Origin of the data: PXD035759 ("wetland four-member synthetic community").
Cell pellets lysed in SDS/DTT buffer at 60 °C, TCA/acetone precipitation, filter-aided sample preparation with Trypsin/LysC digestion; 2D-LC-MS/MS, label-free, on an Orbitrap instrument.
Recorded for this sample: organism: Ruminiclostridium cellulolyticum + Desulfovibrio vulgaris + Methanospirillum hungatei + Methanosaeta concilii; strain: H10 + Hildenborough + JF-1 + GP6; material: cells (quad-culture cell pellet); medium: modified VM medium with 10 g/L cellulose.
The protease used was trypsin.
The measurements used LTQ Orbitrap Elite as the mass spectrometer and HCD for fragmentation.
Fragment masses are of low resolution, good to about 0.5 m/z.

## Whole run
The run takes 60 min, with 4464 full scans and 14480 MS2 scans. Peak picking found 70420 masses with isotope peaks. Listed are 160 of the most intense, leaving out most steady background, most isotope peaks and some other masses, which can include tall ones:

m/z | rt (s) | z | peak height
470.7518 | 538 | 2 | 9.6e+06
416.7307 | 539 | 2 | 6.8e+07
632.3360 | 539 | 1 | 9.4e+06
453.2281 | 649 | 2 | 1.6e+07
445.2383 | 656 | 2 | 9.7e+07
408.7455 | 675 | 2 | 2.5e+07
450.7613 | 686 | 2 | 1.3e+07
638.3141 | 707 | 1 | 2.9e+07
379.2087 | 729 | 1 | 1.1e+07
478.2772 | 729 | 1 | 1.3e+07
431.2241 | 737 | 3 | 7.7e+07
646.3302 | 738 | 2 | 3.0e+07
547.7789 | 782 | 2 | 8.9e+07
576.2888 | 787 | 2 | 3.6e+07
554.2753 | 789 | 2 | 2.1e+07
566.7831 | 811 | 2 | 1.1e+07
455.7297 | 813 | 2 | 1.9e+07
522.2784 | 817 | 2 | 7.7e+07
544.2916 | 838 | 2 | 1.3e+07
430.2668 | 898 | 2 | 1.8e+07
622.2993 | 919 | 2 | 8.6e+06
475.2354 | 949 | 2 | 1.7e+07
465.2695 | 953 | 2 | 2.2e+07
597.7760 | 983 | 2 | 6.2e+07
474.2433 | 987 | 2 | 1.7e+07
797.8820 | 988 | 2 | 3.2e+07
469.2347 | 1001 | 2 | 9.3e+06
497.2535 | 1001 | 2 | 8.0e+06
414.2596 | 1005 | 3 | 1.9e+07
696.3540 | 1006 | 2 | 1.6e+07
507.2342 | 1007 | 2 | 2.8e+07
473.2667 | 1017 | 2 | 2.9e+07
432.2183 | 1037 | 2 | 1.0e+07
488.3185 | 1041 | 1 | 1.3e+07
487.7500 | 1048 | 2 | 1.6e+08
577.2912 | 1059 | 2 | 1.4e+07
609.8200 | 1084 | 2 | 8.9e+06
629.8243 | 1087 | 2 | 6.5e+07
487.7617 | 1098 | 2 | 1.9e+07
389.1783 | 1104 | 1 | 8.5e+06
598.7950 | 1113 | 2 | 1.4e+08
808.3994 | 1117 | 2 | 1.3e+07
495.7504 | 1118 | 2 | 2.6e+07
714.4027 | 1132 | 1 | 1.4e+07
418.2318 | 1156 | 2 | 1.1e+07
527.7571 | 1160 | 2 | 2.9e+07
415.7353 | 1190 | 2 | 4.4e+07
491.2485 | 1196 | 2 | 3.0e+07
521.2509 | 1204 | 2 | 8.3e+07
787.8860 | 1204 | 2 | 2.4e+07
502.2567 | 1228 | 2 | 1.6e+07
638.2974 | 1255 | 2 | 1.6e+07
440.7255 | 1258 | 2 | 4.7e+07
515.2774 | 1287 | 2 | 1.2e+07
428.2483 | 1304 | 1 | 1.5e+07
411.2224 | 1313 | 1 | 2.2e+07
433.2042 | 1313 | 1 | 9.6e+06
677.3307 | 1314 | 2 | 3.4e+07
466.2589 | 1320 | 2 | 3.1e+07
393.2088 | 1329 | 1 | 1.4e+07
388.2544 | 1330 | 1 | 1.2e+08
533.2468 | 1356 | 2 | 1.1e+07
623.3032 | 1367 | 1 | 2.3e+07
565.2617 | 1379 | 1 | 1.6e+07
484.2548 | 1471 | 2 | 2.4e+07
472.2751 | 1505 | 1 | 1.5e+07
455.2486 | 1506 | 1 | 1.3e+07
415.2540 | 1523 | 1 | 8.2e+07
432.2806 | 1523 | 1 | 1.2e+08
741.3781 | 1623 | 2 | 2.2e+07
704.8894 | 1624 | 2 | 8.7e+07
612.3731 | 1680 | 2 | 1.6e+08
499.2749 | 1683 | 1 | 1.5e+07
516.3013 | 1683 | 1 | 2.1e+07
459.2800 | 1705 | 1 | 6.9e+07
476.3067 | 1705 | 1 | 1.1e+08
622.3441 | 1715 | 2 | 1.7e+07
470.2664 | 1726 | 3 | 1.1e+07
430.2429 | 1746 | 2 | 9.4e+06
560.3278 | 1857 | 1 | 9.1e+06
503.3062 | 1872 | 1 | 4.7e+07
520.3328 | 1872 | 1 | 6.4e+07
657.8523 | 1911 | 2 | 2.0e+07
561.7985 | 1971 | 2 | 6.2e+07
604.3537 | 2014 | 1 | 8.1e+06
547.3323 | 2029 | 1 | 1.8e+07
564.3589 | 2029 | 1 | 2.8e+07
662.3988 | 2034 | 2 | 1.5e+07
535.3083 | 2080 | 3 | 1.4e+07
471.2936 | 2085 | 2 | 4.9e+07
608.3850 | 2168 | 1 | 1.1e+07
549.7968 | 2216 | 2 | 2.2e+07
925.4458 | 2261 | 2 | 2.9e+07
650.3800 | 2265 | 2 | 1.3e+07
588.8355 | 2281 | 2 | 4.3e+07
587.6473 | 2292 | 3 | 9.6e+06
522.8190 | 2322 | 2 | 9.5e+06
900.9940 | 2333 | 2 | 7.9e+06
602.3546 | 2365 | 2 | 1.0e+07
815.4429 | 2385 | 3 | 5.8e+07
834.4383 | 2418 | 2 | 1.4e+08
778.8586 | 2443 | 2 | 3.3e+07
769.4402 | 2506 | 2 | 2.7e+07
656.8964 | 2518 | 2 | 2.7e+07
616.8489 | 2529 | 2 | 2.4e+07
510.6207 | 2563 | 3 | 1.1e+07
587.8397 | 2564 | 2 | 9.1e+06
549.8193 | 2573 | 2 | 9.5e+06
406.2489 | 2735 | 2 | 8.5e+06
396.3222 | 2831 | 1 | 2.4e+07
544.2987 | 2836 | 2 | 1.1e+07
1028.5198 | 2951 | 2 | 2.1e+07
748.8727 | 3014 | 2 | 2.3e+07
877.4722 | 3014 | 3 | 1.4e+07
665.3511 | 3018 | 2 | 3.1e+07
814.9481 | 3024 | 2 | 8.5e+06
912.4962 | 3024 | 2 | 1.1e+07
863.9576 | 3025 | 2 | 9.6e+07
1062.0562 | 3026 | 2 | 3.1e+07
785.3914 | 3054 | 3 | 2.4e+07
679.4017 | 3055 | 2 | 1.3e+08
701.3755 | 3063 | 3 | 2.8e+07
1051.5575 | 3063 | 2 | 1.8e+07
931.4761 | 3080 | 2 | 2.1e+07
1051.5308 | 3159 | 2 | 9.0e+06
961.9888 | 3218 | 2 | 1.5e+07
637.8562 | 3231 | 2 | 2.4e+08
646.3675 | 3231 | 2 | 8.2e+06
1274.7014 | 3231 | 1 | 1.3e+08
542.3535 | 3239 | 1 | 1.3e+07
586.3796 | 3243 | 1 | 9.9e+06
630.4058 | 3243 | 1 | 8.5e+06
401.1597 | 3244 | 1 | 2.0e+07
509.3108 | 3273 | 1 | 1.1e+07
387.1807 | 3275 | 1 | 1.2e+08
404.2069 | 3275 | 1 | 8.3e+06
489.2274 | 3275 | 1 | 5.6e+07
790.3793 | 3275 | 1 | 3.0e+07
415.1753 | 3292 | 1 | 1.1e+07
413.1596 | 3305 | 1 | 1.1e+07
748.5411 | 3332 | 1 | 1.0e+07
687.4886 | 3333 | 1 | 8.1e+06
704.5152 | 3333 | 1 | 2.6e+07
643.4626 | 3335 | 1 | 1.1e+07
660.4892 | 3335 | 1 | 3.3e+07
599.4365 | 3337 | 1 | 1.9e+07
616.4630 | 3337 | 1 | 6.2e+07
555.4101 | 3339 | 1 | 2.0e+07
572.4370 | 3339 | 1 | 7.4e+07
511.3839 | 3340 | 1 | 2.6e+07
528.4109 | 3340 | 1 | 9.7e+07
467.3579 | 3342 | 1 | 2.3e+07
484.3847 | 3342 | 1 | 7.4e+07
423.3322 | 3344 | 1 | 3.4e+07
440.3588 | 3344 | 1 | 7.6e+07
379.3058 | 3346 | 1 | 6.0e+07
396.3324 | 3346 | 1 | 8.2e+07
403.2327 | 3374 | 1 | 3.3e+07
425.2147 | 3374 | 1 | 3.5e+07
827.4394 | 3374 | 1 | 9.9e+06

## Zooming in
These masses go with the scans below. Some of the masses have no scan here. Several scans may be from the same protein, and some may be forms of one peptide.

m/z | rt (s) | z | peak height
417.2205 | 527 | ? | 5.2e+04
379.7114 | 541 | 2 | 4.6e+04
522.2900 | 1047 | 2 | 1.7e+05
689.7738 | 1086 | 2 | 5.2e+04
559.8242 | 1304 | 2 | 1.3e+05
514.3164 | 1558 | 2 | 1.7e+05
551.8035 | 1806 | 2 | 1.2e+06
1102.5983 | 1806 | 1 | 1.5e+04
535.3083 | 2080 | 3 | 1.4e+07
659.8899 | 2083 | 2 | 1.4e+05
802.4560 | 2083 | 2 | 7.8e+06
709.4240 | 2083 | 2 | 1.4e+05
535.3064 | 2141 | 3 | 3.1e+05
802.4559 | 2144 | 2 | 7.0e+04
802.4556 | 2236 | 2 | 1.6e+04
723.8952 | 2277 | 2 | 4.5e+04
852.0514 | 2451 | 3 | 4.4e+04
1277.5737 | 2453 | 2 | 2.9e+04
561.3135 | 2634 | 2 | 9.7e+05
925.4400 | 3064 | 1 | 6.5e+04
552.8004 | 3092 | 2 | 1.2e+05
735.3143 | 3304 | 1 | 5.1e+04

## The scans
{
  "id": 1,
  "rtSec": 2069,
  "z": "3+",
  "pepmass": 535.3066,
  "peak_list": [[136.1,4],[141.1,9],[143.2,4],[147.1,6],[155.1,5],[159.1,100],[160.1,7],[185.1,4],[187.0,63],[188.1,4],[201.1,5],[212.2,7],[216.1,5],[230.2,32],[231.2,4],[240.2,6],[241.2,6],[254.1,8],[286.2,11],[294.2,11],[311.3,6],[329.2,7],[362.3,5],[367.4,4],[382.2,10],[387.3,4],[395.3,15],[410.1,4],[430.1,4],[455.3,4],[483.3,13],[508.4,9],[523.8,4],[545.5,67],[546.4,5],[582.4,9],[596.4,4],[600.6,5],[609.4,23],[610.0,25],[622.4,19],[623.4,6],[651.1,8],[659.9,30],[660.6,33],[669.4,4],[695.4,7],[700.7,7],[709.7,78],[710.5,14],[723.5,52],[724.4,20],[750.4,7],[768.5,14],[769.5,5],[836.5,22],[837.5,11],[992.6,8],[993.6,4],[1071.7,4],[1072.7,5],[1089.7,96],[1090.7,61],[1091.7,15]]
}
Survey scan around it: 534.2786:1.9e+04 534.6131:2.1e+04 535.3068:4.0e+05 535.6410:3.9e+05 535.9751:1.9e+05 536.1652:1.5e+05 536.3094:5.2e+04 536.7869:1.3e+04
Best candidate: DAVTKPGVITNITFK
Estimated probability: 99%
Close rivals: -
From: Cellulosome anchoring protein cohesin region (Ccel_0733, B8I7V5)
Interpreted peaks: y1 = 147.1, y2 = 294.2, y3 = 395.3, y4 = 508.4, y5 = 622.4, y6 = 723.5, y6 2+ = 362.3, y7 = 836.5, y9 = 992.6, y10 = 1089.7, y10 2+ = 545.5, y11 2+ = 609.4, y12 2+ = 659.9, y13 2+ = 709.7, b2 = 187.0, b3 = 286.2, b4 = 387.3, b7 = 669.4, b8 = 768.5, y10-H2O = 1071.7, y12-H2O 2+ = 651.1, b12-H2O 2+ = 596.4, a2 = 159.1, y5 iso1 = 623.4, y6 iso1 = 724.4, b8 iso1 = 769.5, y7 iso1 = 837.5, y9 iso1 = 993.6, y10 iso1 = 1090.7

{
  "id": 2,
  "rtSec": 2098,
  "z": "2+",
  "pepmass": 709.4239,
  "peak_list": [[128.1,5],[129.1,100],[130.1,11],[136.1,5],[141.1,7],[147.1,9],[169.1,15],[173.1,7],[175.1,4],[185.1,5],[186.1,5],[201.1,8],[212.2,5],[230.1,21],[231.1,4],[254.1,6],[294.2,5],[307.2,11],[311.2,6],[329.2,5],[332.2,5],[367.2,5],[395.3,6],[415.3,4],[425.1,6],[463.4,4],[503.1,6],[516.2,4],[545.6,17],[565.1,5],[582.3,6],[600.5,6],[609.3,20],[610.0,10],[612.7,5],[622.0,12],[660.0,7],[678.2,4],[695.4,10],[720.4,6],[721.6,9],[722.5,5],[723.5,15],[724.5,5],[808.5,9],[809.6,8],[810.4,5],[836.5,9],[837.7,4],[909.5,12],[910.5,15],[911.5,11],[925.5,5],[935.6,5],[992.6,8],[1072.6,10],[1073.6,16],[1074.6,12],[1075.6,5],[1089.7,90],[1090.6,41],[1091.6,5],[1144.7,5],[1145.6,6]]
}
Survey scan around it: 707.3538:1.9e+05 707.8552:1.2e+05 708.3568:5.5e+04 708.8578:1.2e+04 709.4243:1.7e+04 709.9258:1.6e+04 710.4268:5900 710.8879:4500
Relative to scan 1, the neutral mass is about 186.06 Da lighter. Shared peaks include scan 1's y3, y6, y7, y9, y10, y10 2+, y11 2+ and y12 2+. Moved by the same mass: that scan's b4 to 201.1 (b2 here), b8 to 582.3 (b6 here).
Best candidate: VTKPGVITNITFK
Estimated probability: 99%
Close rivals: -
From: Cellulosome anchoring protein cohesin region (Ccel_0733, B8I7V5)
Interpreted peaks: y1 = 147.1, y2 = 294.2, y3 = 395.3, y6 = 723.5, y7 = 836.5, y8 = 935.6, y9 = 992.6, y10 = 1089.7, y10 2+ = 545.6, y11 2+ = 609.3, y12 2+ = 660.0, b2 = 201.1, b3 = 329.2, b6 = 582.3, b7 = 695.4, b9 = 910.5, y1-H2O = 129.1, y10-NH3 = 1072.6, b3-H2O = 311.2, a2 = 173.1, y6 iso1 = 724.5, y7 iso1 = 837.7, b9 iso1 = 911.5, y10 iso1 = 1090.6

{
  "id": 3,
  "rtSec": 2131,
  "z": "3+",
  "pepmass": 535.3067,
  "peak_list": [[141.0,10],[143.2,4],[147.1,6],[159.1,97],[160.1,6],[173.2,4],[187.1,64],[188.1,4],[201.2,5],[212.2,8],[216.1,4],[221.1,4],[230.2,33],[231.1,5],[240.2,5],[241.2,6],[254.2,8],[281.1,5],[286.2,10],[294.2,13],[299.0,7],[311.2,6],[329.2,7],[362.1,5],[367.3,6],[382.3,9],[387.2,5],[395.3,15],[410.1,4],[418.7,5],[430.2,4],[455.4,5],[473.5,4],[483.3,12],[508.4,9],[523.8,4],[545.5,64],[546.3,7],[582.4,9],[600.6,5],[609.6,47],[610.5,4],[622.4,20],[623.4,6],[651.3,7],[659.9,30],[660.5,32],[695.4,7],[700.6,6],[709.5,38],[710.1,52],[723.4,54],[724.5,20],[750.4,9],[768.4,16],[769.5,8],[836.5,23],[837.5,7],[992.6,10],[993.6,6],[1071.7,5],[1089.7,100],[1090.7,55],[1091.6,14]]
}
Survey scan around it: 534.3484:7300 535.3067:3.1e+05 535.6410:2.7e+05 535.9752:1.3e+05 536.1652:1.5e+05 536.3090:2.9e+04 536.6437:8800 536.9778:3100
The same precursor as scan 1. The peaks in common include scan 1's y6, y7, y9, y10, y10 2+, y11 2+, y12 2+ and y13 2+.
Best candidate: DAVTKPGVITNITFK
Estimated probability: 99%
Close rivals: -
From: Cellulosome anchoring protein cohesin region (Ccel_0733, B8I7V5)
Interpreted peaks: y1 = 147.1, y2 = 294.2, y3 = 395.3, y4 = 508.4, y5 = 622.4, y6 = 723.4, y7 = 836.5, y7 2+ = 418.7, y9 = 992.6, y10 = 1089.7, y10 2+ = 545.5, y11 2+ = 609.6, y12 2+ = 659.9, y13 2+ = 709.5, b2 = 187.1, b3 = 286.2, b4 = 387.2, b8 = 768.4, b8-H2O = 750.4, a2 = 159.1, y5 iso1 = 623.4, y6 iso1 = 724.5, b8 iso1 = 769.5, y7 iso1 = 837.5, y9 iso1 = 993.6, y10 iso1 = 1090.7

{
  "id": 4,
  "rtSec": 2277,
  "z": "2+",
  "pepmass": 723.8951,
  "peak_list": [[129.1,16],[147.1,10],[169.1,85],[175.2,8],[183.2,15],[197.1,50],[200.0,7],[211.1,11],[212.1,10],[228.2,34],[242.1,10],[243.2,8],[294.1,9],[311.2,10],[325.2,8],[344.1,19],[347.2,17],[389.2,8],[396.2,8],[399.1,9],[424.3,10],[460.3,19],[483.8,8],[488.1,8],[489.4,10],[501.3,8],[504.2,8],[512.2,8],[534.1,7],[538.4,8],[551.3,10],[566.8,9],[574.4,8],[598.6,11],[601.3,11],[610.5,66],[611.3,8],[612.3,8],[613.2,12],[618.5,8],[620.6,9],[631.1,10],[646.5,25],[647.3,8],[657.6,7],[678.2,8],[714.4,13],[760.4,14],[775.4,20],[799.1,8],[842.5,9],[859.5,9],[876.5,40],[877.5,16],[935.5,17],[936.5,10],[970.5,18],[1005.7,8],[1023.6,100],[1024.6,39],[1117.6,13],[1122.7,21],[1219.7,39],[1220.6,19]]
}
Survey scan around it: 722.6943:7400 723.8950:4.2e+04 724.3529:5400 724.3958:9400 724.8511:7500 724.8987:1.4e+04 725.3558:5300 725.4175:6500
Best candidate: INPVFTEGEITVK
Estimated probability: 99%
Close rivals: -
From: Cellulosome anchoring protein cohesin region (Ccel_0733, B8I7V5)
Interpreted peaks: y1 = 147.1, y3 = 347.2, y4 = 460.3, y6 = 646.5, y7 = 775.4, y8 = 876.5, y9 = 1023.6, y10 = 1122.7, y11 = 1219.7, y11 2+ = 610.5, b2 = 228.2, b3 = 325.2, b4 = 424.3, y1-H2O = 129.1, y8-NH3 = 859.5, y9-H2O = 1005.7, b2-NH3 = 211.1, b9-NH3 = 970.5, a2 = 200.0, a4 = 396.2, y8 iso1 = 877.5, y9 iso1 = 1024.6, y11 iso1 = 1220.6

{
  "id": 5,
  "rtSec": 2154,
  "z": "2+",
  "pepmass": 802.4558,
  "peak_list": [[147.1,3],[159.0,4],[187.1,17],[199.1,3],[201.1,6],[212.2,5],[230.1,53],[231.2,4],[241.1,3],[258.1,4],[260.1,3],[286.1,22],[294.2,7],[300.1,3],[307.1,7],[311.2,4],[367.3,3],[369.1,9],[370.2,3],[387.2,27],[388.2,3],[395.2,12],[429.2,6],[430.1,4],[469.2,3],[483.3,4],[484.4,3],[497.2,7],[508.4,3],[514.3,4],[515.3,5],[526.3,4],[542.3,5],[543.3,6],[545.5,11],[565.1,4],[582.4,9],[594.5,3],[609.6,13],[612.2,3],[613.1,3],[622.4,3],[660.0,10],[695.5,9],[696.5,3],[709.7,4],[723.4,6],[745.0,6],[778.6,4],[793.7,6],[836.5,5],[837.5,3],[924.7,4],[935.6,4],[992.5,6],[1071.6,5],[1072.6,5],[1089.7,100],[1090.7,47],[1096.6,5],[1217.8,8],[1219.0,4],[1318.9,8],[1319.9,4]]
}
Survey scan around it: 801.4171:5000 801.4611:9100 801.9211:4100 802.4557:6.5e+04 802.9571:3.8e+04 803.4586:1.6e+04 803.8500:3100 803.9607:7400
The same neutral mass as scan 1, in a different charge state. Recurring here: scan 1's y5, y6, y7, y9, y10, y10 2+, y11 2+ and y12 2+.
Best candidate: DAVTKPGVITNITFK
Estimated probability: 99%
Close rivals: -
From: Cellulosome anchoring protein cohesin region (Ccel_0733, B8I7V5)
Interpreted peaks: y1 = 147.1, y2 = 294.2, y3 = 395.2, y4 = 508.4, y5 = 622.4, y6 = 723.4, y7 = 836.5, y8 = 935.6, y9 = 992.5, y10 = 1089.7, y10 2+ = 545.5, y11 = 1217.8, y11 2+ = 609.6, y12 = 1318.9, y12 2+ = 660.0, y14 2+ = 745.0, b2 = 187.1, b3 = 286.1, b4 = 387.2, b5 = 515.3, b11 = 1096.6, y10-H2O = 1071.6, b4-H2O = 369.1, b5-H2O = 497.2, b6-H2O = 594.5, a2 = 159.0, a3 = 258.1, b4 iso1 = 388.2, y7 iso1 = 837.5, y10 iso1 = 1090.7, y11 iso1 = 1219.0, y12 iso1 = 1319.9

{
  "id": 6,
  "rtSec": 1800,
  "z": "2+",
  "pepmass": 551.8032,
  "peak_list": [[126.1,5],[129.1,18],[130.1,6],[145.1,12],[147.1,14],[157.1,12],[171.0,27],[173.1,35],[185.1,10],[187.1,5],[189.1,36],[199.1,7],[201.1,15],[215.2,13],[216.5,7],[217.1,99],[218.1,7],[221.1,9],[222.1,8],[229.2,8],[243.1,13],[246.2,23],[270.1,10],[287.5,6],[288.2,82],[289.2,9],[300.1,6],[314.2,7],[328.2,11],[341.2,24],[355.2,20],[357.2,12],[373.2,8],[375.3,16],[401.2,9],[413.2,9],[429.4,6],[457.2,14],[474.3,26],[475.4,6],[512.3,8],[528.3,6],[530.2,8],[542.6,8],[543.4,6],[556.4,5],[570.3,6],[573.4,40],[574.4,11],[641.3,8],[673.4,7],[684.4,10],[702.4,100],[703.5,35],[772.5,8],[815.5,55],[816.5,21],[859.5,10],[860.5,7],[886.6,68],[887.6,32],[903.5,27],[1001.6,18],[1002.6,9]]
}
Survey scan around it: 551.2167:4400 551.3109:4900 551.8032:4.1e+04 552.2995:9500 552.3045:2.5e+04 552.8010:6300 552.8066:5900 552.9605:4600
Best candidate: TDALEVVEVK
Estimated probability: 99%
Close rivals: -
From: Cellulosome anchoring protein cohesin region (Ccel_0733, B8I7V5)
Interpreted peaks: y1 = 147.1, y2 = 246.2, y3 = 375.3, y4 = 474.3, y5 = 573.4, y6 = 702.4, y7 = 815.5, y8 = 886.6, y9 = 1001.6, b2 = 217.1, b3 = 288.2, b4 = 401.2, b5 = 530.2, y1-H2O = 129.1, y2-NH3 = 229.2, y3-H2O = 357.2, y5-NH3 = 556.4, y6-H2O = 684.4, b2-H2O = 199.1, b3-H2O = 270.1, b5-H2O = 512.3, a2 = 189.1, a4 = 373.2, y4 iso1 = 475.4, y5 iso1 = 574.4, y6 iso1 = 703.5, y7 iso1 = 816.5, y8 iso1 = 887.6, y9 iso1 = 1002.6

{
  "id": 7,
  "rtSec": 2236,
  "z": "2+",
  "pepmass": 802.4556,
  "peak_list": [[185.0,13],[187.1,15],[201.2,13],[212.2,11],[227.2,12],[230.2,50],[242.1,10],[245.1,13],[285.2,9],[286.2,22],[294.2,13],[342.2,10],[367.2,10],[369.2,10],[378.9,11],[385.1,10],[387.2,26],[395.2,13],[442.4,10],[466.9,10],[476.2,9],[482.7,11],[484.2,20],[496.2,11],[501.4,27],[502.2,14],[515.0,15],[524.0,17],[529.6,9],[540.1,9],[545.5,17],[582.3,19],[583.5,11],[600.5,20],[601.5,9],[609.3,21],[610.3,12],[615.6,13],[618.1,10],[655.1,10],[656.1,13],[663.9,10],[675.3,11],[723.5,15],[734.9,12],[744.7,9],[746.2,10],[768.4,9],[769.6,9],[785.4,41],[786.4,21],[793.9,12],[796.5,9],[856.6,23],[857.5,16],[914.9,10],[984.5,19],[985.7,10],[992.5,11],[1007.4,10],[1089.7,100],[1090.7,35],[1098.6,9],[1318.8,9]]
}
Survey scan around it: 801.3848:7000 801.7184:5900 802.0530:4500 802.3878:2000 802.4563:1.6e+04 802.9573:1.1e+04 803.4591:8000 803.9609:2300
The same precursor as scan 5. Recurring here: scan 5's b4, y2, y3, y6, y9, y10, y10 2+ and y12.
Best candidate: DAVTKPGVITNITFK
Estimated probability: 99%
Close rivals: -
From: Cellulosome anchoring protein cohesin region (Ccel_0733, B8I7V5)
Interpreted peaks: y2 = 294.2, y3 = 395.2, y6 = 723.5, y9 = 992.5, y10 = 1089.7, y10 2+ = 545.5, y12 = 1318.8, b2 = 187.1, b3 = 286.2, b4 = 387.2, b8 = 768.4, b4-H2O = 369.2, y10 iso1 = 1090.7

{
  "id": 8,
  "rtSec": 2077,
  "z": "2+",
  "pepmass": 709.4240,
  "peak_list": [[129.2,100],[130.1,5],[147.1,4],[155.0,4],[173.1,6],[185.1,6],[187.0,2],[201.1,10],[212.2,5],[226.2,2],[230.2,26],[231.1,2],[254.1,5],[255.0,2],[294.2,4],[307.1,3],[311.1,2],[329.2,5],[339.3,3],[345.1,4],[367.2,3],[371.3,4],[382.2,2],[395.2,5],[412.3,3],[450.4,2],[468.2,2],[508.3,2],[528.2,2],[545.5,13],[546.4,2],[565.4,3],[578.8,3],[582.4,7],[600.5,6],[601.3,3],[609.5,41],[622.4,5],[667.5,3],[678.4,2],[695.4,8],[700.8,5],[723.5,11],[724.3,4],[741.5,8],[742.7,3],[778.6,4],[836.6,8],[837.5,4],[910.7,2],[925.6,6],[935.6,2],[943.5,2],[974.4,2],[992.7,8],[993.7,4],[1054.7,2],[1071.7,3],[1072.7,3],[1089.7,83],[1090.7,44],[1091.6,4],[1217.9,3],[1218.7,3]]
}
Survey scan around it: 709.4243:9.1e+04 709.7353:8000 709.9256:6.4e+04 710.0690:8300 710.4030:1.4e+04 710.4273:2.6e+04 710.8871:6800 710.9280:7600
The same precursor as scan 2 and at about the same time. The peaks in common include scan 2's y3, y6, y7, y8, y9, y10, y10 2+ and y11 2+.
Best candidate: VTKPGVITNITFK
Estimated probability: 99%
Close rivals: -
From: Cellulosome anchoring protein cohesin region (Ccel_0733, B8I7V5)
Interpreted peaks: y1 = 147.1, y2 = 294.2, y3 = 395.2, y4 = 508.3, y5 = 622.4, y6 = 723.5, y7 = 836.6, y8 = 935.6, y9 = 992.7, y10 = 1089.7, y10 2+ = 545.5, y11 2+ = 609.5, b2 = 201.1, b3 = 329.2, b6 = 582.4, b7 = 695.4, b9 = 910.7, y1-H2O = 129.2, y10-H2O = 1071.7, y10-NH3 = 1072.7, b6-NH3 = 565.4, b7-NH3 = 678.4, b8-H2O = 778.6, a2 = 173.1, y6 iso1 = 724.3, y7 iso1 = 837.5, y9 iso1 = 993.7, y10 iso1 = 1090.7

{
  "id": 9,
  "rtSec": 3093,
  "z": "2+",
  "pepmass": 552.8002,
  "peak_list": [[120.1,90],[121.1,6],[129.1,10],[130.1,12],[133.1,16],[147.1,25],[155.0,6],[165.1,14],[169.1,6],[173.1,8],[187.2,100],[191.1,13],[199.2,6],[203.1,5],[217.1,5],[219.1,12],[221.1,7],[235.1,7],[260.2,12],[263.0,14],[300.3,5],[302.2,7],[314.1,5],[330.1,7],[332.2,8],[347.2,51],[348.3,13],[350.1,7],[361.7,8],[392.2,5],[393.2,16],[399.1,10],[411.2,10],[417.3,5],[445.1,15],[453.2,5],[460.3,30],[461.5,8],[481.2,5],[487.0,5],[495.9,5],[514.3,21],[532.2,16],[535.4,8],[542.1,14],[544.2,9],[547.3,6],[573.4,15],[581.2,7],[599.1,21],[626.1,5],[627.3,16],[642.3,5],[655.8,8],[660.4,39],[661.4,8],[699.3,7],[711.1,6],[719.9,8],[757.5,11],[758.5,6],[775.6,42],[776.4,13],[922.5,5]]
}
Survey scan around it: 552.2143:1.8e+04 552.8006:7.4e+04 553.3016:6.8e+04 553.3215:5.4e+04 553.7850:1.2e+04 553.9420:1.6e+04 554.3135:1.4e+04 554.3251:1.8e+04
Best candidate: (pyro)-QAFDSILSLK
Estimated probability: 99%
Close rivals: -
From: Outer membrane protein-like protein (Ccel_3396, B8I1P9)
Interpreted peaks: y1 = 147.1, y2 = 260.2, y3 = 347.2, y4 = 460.3, y5 = 573.4, y6 = 660.4, y7 = 775.6, y8 = 922.5, b3 = 330.1, b4 = 445.1, b5 = 532.2, y1-H2O = 129.1, y1-NH3 = 130.1, b2-H2O = 165.1, b5-H2O = 514.3, b6-H2O = 627.3, a2 = 155.0, a3 = 302.2, a4 = 417.3, immonium F = 120.1, y4 iso1 = 461.5, y6 iso1 = 661.4, y7 iso1 = 776.4

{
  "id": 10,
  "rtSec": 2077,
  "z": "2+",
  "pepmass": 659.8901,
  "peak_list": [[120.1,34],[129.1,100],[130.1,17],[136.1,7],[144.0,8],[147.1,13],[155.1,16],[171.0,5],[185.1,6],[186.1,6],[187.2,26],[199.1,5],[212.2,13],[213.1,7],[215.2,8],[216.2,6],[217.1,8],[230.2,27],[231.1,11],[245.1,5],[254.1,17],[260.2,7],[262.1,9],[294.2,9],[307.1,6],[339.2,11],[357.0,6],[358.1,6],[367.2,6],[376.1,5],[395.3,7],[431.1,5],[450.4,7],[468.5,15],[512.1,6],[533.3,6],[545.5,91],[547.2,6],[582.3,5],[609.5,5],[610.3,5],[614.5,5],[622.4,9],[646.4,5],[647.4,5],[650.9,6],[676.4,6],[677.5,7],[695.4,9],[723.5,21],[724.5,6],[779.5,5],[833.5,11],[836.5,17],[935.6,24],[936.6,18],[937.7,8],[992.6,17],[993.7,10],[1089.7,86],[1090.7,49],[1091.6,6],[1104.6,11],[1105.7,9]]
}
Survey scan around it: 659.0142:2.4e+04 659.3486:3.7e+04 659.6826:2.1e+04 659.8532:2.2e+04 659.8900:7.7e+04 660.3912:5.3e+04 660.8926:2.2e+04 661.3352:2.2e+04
Relative to scan 2, the neutral mass is about 99.07 Da lighter. The two peak together, so the shorter may have broken off the longer in the ion source. Recurring here: scan 2's y3, y6, y7, y8, y9, y10, y10 2+ and y11 2+. Moved by the same mass: scan 2's b3 to 230.2 (b2 here).
Best candidate: TKPGVITNITFK
Estimated probability: 99%
Close rivals: -
From: Cellulosome anchoring protein cohesin region (Ccel_0733, B8I7V5)
Interpreted peaks: y1 = 147.1, y2 = 294.2, y3 = 395.3, y5 = 622.4, y6 = 723.5, y7 = 836.5, y8 = 935.6, y8 2+ = 468.5, y9 = 992.6, y10 = 1089.7, y10 2+ = 545.5, y11 2+ = 609.5, b2 = 230.2, y1-H2O = 129.1, b2-H2O = 212.2, b4-NH3 = 367.2, precursor-H2O 2+ = 650.9, immonium F = 120.1, y6 iso1 = 724.5, y8 iso1 = 936.6, y9 iso1 = 993.7, y10 iso1 = 1090.7

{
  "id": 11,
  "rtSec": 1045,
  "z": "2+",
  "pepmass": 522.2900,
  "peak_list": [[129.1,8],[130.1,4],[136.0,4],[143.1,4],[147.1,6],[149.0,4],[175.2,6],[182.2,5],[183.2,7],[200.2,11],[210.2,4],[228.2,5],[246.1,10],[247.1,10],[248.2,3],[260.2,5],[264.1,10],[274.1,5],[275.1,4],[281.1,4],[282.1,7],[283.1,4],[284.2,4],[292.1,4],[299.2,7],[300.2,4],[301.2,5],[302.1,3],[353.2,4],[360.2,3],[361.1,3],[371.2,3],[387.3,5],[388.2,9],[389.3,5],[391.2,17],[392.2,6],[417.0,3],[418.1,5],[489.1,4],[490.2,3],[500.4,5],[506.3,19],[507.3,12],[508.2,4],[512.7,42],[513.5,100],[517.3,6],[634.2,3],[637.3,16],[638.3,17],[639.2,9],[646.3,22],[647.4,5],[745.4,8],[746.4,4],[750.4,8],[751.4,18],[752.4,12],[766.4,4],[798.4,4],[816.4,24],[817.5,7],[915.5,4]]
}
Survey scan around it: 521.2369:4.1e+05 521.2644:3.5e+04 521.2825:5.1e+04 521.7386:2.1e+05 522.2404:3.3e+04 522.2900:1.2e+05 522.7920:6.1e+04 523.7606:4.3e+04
Best candidate: QVAVEQELK
Estimated probability: 99%
Close rivals: -
From: Outer membrane protein-like protein (Ccel_3396, B8I1P9)
Interpreted peaks: y1 = 147.1, y2 = 260.2, y3 = 389.3, y4 = 517.3, y5 = 646.3, y6 = 745.4, y7 = 816.4, y8 = 915.5, b2 = 228.2, b3 = 299.2, y1-H2O = 129.1, y3-H2O = 371.2, y7-H2O = 798.4, b2-H2O = 210.2, b3-NH3 = 282.1, b6-H2O = 637.3, b6-NH3 = 638.3, b7-H2O = 766.4, a2 = 200.2, precursor-H2O 2+ = 513.5, b6-NH3 iso1 = 639.2, y5 iso1 = 647.4, y6 iso1 = 746.4, y7 iso1 = 817.5

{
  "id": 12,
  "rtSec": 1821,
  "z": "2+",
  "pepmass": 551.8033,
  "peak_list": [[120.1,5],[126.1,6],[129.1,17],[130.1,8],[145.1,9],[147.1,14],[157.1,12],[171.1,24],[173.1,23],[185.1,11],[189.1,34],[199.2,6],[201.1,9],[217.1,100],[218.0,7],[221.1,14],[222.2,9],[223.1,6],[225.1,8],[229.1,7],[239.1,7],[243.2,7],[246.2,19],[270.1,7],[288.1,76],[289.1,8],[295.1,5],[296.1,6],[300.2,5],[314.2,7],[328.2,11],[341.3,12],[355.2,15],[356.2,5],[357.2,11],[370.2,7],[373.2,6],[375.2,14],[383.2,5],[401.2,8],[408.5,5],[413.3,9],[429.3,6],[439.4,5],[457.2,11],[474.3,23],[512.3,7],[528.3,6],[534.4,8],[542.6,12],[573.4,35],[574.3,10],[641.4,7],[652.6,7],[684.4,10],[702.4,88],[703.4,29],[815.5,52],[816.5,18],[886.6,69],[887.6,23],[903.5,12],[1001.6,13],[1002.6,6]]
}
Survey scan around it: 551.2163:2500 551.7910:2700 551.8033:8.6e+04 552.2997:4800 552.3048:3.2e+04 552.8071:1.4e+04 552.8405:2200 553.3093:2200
The same precursor as scan 6 and at about the same time. Recurring here: scan 6's y2, y3, y4, y5, y6, y7, y8 and y9.
Best candidate: TDALEVVEVK
Estimated probability: 99%
Close rivals: -
From: Cellulosome anchoring protein cohesin region (Ccel_0733, B8I7V5)
Interpreted peaks: y1 = 147.1, y2 = 246.2, y3 = 375.2, y4 = 474.3, y5 = 573.4, y6 = 702.4, y7 = 815.5, y7 2+ = 408.5, y8 = 886.6, y9 = 1001.6, b2 = 217.1, b3 = 288.1, b4 = 401.2, y1-H2O = 129.1, y2-NH3 = 229.1, y3-H2O = 357.2, y4-NH3 = 457.2, y6-H2O = 684.4, b2-H2O = 199.2, b3-H2O = 270.1, b4-H2O = 383.2, b5-H2O = 512.3, a2 = 189.1, a4 = 373.2, y5 iso1 = 574.3, y6 iso1 = 703.4, y7 iso1 = 816.5, y8 iso1 = 887.6, y9 iso1 = 1002.6

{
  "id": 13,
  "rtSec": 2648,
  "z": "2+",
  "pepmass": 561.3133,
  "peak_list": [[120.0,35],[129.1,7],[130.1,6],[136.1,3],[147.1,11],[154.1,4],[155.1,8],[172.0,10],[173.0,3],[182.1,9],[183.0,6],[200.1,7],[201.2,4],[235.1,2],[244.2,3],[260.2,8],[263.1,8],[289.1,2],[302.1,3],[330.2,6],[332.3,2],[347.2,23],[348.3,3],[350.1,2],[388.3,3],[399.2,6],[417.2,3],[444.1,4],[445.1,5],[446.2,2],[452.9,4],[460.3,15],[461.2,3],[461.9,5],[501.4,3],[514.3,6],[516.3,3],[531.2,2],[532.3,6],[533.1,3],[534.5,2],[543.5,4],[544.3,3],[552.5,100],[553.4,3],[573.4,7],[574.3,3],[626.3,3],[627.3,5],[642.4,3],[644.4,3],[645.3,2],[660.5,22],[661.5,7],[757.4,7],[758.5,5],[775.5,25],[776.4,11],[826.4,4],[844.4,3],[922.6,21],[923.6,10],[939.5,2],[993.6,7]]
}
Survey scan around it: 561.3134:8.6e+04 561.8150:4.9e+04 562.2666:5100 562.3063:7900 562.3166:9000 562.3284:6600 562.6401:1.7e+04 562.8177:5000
Compared with scan 9, the neutral mass is about 17.03 Da heavier. Recurring here: scan 9's y1, y2, y4, y5, y6, y7 and y8.
Best candidate: QAFDSILSLK
Estimated probability: 99%
Close rivals: -
From: Outer membrane protein-like protein (Ccel_3396, B8I1P9)
Interpreted peaks: y1 = 147.1, y2 = 260.2, y4 = 460.3, y5 = 573.4, y6 = 660.5, y7 = 775.5, y8 = 922.6, y9 = 993.6, b2 = 200.1, y1-H2O = 129.1, y6-H2O = 642.4, b2-H2O = 182.1, b3-NH3 = 330.2, b4-H2O = 444.1, b5-H2O = 531.2, b5-NH3 = 532.3, b6-H2O = 644.4, b8-H2O = 844.4, a2 = 172.0, b3 or y3 = 347.2, precursor-H2O 2+ = 552.5, immonium F = 120.0, y4 iso1 = 461.2, b5-NH3 iso1 = 533.1, y5 iso1 = 574.3, y6 iso1 = 661.5, y7 iso1 = 776.4, y8 iso1 = 923.6

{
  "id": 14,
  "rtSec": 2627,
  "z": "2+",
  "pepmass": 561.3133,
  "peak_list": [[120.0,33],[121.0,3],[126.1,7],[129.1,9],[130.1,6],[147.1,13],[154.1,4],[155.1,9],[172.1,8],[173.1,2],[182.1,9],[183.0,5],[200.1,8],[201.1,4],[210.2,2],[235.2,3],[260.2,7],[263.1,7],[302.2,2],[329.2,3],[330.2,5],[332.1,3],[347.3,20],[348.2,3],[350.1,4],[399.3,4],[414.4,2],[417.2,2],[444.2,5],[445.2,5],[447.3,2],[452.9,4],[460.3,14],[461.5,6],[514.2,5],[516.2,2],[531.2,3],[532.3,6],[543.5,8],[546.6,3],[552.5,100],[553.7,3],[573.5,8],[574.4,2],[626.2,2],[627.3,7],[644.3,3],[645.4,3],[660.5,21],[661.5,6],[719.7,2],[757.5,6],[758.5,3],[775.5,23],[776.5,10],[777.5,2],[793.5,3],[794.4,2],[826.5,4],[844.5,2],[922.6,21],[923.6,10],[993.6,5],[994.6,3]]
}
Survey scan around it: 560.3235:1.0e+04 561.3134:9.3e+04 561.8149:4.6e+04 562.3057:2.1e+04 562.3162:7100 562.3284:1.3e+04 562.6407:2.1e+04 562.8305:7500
The same precursor as scan 13 and at about the same time. Shared peaks include scan 13's b2, y1, y2, y4, y5, y6, y8 and y9.
Best candidate: QAFDSILSLK
Estimated probability: 99%
Close rivals: -
From: Outer membrane protein-like protein (Ccel_3396, B8I1P9)
Interpreted peaks: y1 = 147.1, y2 = 260.2, y4 = 460.3, y5 = 573.5, y6 = 660.5, y8 = 922.6, y9 = 993.6, b2 = 200.1, y1-H2O = 129.1, b2-H2O = 182.1, b3-H2O = 329.2, b4-H2O = 444.2, b4-NH3 = 445.2, b5-H2O = 531.2, b5-NH3 = 532.3, b6-H2O = 644.3, b8-H2O = 844.5, a2 = 172.1, y3 or b3 = 347.3, y7 or b7 = 775.5, precursor-H2O 2+ = 552.5, immonium F = 120.0, y4 iso1 = 461.5, y5 iso1 = 574.4, y6 iso1 = 661.5, y8 iso1 = 923.6, y9 iso1 = 994.6

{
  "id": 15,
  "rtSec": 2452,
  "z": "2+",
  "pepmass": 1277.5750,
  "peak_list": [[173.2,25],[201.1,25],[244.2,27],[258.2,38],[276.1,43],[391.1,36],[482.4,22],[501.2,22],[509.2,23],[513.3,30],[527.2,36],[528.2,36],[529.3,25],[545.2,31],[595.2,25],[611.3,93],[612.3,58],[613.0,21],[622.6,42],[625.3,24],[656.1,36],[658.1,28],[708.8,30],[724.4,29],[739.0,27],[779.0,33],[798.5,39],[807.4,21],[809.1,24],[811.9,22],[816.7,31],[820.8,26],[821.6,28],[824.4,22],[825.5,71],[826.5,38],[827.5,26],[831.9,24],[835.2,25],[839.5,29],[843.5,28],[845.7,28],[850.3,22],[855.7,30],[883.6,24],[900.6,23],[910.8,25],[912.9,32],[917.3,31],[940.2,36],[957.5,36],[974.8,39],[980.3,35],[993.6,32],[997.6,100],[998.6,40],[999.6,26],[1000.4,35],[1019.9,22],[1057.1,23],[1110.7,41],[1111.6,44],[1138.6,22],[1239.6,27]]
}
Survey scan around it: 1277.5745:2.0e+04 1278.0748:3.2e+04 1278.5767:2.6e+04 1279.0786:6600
Best candidate: SLDQTINQDNDAELGDTLGYDEK
Estimated probability: 99%
Close rivals: -
From: RNA polymerase, sigma 28 subunit, Sig B/F/G subfamily (Ccel_0400, B8I5W8)
Interpreted peaks: y2 = 276.1, y3 = 391.1, y5 = 611.3, y6 = 724.4, y7 = 825.5, y9 = 997.6, y10 = 1110.7, y11 = 1239.6, y12 2+ = 656.1, b2 = 201.1, b5 = 545.2, b8 = 900.6, y7-H2O = 807.4, b5-H2O = 527.2, b5-NH3 = 528.2, b10-H2O = 1111.6, a2 = 173.2, y7 iso1 = 826.5, y9 iso1 = 998.6

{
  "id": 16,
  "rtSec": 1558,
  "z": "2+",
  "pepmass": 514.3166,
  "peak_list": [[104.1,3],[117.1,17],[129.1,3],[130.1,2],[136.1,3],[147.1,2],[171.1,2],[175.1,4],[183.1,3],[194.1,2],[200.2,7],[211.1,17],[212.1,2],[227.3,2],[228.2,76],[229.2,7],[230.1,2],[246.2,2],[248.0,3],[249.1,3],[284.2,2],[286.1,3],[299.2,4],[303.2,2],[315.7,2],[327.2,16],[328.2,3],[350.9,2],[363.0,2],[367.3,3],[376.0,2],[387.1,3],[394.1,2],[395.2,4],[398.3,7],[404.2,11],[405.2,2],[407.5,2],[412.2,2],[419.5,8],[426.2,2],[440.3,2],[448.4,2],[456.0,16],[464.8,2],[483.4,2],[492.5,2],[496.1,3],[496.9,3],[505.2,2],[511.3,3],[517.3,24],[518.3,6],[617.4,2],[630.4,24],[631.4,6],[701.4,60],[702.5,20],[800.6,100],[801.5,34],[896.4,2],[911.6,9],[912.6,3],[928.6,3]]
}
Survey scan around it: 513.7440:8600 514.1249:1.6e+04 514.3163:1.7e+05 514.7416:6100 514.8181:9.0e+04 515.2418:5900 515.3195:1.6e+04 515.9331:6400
Best candidate: none found

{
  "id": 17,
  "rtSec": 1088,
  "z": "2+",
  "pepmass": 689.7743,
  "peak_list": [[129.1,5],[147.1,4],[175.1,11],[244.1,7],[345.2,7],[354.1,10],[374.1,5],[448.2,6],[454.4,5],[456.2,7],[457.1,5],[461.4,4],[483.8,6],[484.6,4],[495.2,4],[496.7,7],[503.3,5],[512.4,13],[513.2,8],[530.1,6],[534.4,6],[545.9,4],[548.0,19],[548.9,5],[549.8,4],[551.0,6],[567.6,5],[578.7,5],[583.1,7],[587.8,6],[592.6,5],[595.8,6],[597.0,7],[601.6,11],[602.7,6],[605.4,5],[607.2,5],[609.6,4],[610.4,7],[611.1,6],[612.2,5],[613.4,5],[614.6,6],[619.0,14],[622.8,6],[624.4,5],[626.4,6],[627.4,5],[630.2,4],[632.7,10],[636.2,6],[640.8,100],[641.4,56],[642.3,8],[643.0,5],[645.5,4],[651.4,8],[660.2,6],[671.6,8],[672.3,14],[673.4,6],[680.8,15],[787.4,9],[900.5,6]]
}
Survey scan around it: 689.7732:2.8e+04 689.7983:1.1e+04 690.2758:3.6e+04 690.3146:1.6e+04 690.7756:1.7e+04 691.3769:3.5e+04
Best candidate: none found

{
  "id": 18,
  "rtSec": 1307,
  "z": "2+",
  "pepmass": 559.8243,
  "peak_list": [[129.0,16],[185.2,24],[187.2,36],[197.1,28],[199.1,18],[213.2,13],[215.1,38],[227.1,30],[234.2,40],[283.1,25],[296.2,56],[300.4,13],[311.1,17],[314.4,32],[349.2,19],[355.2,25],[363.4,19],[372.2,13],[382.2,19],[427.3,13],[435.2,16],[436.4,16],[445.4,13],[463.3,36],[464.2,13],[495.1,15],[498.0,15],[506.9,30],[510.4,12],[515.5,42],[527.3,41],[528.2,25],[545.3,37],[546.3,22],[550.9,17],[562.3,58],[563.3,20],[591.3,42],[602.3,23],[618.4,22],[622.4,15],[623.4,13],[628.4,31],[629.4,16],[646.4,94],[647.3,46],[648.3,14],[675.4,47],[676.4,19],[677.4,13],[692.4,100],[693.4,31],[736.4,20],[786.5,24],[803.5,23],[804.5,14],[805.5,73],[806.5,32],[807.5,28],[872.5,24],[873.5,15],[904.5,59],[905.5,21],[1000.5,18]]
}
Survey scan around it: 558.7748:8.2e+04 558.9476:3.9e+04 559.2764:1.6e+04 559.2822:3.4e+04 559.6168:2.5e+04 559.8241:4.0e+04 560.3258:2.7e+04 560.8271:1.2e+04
Best candidate: LTVITGVSGSGK
Estimated probability: 90%
Close rivals: -
From: UvrABC system protein A (Ccel_2342, B8I5E2)
Interpreted peaks: y5 = 435.2, y7 = 591.3, y8 = 692.4, y9 = 805.5, y10 = 904.5, b2 = 215.1, b4 = 427.3, b2-H2O = 197.1, b5-H2O = 510.4, a2 = 187.2, y7 2+ or b3-H2O = 296.2, precursor-H2O 2+ = 550.9, y8 iso1 = 693.4, y9 iso1 = 806.5, y10 iso1 = 905.5

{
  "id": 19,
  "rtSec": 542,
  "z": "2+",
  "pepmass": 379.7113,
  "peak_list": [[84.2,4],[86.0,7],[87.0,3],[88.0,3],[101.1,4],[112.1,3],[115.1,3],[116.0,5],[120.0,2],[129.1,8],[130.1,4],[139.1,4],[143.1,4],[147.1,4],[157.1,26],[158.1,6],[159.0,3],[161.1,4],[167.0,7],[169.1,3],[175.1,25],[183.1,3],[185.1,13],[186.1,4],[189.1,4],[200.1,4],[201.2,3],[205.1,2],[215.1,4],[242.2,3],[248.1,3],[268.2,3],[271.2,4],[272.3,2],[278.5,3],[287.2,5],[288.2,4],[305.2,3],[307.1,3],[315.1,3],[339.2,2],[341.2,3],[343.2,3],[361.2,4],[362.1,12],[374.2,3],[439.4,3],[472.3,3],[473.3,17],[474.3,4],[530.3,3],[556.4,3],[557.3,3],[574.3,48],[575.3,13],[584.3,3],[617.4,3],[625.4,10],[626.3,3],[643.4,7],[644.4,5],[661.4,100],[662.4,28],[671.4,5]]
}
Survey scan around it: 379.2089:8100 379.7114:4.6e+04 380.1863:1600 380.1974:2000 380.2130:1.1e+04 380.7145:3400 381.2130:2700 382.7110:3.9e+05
Best candidate: LAGTGSRP
Estimated probability: 60%
Close rivals: anything else, 40%
From: Glycosyl transferase, group 2 family protein (DVU_2353, Q729J7, Nitratidesulfovibrio vulgaris), if the peptide is right
Interpreted peaks: y1 = 116.0, y6 = 574.3, b2 = 185.1, b3 = 242.2, b4 = 343.2, b7 = 643.4, y6-H2O = 556.4, y6-NH3 = 557.3, b2-H2O = 167.0, b7-H2O = 625.4, a2 = 157.1, y6 iso1 = 575.3

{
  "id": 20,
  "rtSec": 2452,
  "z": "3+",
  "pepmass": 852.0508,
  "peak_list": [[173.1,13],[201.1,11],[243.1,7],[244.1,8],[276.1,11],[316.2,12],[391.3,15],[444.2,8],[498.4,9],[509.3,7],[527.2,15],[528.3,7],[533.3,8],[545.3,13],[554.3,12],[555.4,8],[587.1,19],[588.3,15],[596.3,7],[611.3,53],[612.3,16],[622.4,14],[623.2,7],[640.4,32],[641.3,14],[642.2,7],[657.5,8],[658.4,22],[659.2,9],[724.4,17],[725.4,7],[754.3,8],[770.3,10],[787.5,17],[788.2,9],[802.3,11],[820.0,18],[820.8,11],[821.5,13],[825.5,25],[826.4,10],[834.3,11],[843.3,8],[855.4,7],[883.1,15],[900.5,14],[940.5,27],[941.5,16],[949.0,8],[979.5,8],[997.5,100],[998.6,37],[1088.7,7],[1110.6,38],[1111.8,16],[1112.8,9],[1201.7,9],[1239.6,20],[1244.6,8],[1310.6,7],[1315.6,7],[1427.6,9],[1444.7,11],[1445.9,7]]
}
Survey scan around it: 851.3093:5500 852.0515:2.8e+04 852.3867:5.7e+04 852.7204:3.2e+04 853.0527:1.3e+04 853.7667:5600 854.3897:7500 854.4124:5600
The same neutral mass as scan 15, in a different charge state and at about the same time. The peaks in common include that scan's y2, y3, y5, y6, y7, y9, y10 and y11.
Best candidate: SLDQTINQDNDAELGDTLGYDEK
Estimated probability: 99%
Close rivals: -
From: RNA polymerase, sigma 28 subunit, Sig B/F/G subfamily (Ccel_0400, B8I5W8)
Interpreted peaks: y2 = 276.1, y3 = 391.3, y4 = 554.3, y5 = 611.3, y6 = 724.4, y7 = 825.5, y8 = 940.5, y9 = 997.5, y10 = 1110.6, y11 = 1239.6, y12 = 1310.6, y17 2+ = 949.0, b2 = 201.1, b3 = 316.2, b4 = 444.2, b5 = 545.3, b8 = 900.5, b11 = 1244.6, b12 = 1315.6, b13 = 1444.7, y9-H2O = 979.5, y16-H2O 2+ = 883.1, b5-H2O = 527.2, b6-H2O = 640.4, b13-NH3 = 1427.6, a2 = 173.1, b6 or b12 2+ = 658.4, y14 2+ or b14-H2O 2+ = 770.3, y5 iso1 = 612.3, b6-H2O iso1 = 641.3, y6 iso1 = 725.4, y7 iso1 = 826.4, y8 iso1 = 941.5, y9 iso1 = 998.6, b13 iso1 = 1445.9

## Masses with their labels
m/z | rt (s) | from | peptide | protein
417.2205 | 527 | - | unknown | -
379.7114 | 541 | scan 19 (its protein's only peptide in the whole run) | LAGTGSRP (uncertain) | Glycosyl transferase, group 2 family protein (Q729J7), if the peptide is right (rests on one peptide)
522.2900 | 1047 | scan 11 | QVAVEQELK | Outer membrane protein-like protein (B8I1P9)
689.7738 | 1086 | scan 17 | unknown | -
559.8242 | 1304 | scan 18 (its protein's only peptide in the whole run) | LTVITGVSGSGK | UvrABC system protein A (B8I5E2) (rests on one peptide)
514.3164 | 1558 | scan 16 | unknown | -
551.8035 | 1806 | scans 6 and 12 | TDALEVVEVK | Cellulosome anchoring protein cohesin region (B8I7V5)
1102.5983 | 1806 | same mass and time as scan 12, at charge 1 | TDALEVVEVK | Cellulosome anchoring protein cohesin region (B8I7V5)
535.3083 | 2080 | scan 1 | DAVTKPGVITNITFK | Cellulosome anchoring protein cohesin region (B8I7V5)
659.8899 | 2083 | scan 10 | TKPGVITNITFK | Cellulosome anchoring protein cohesin region (B8I7V5)
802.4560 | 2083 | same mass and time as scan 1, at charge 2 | DAVTKPGVITNITFK | Cellulosome anchoring protein cohesin region (B8I7V5)
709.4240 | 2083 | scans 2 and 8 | VTKPGVITNITFK | Cellulosome anchoring protein cohesin region (B8I7V5)
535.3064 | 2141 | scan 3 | DAVTKPGVITNITFK | Cellulosome anchoring protein cohesin region (B8I7V5)
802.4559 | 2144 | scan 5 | DAVTKPGVITNITFK | Cellulosome anchoring protein cohesin region (B8I7V5)
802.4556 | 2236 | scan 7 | DAVTKPGVITNITFK | Cellulosome anchoring protein cohesin region (B8I7V5)
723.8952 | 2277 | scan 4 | INPVFTEGEITVK | Cellulosome anchoring protein cohesin region (B8I7V5)
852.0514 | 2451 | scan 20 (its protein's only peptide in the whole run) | SLDQTINQDNDAELGDTLGYDEK | RNA polymerase, sigma 28 subunit, Sig B/F/G subfamily (B8I5W8) (rests on one peptide)
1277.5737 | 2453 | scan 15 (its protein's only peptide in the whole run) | SLDQTINQDNDAELGDTLGYDEK | RNA polymerase, sigma 28 subunit, Sig B/F/G subfamily (B8I5W8) (rests on one peptide)
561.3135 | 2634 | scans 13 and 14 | QAFDSILSLK | Outer membrane protein-like protein (B8I1P9)
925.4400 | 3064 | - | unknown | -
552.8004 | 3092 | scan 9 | (pyro)-QAFDSILSLK | Outer membrane protein-like protein (B8I1P9)
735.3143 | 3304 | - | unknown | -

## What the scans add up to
- Scans 1, 2, 3, 4, 5, 6, 7, 8, 10 and 12: 5 peptides of Cellulosome anchoring protein cohesin region (Ccel_0733, B8I7V5). These scans cover residues 132-141, 176-190 and 218-230 of its 230 residues.
- Scans 9, 11, 13 and 14: 2 peptides of Outer membrane protein-like protein (Ccel_3396, B8I1P9). These scans cover residues 158-167 and 323-331 of its 414 residues.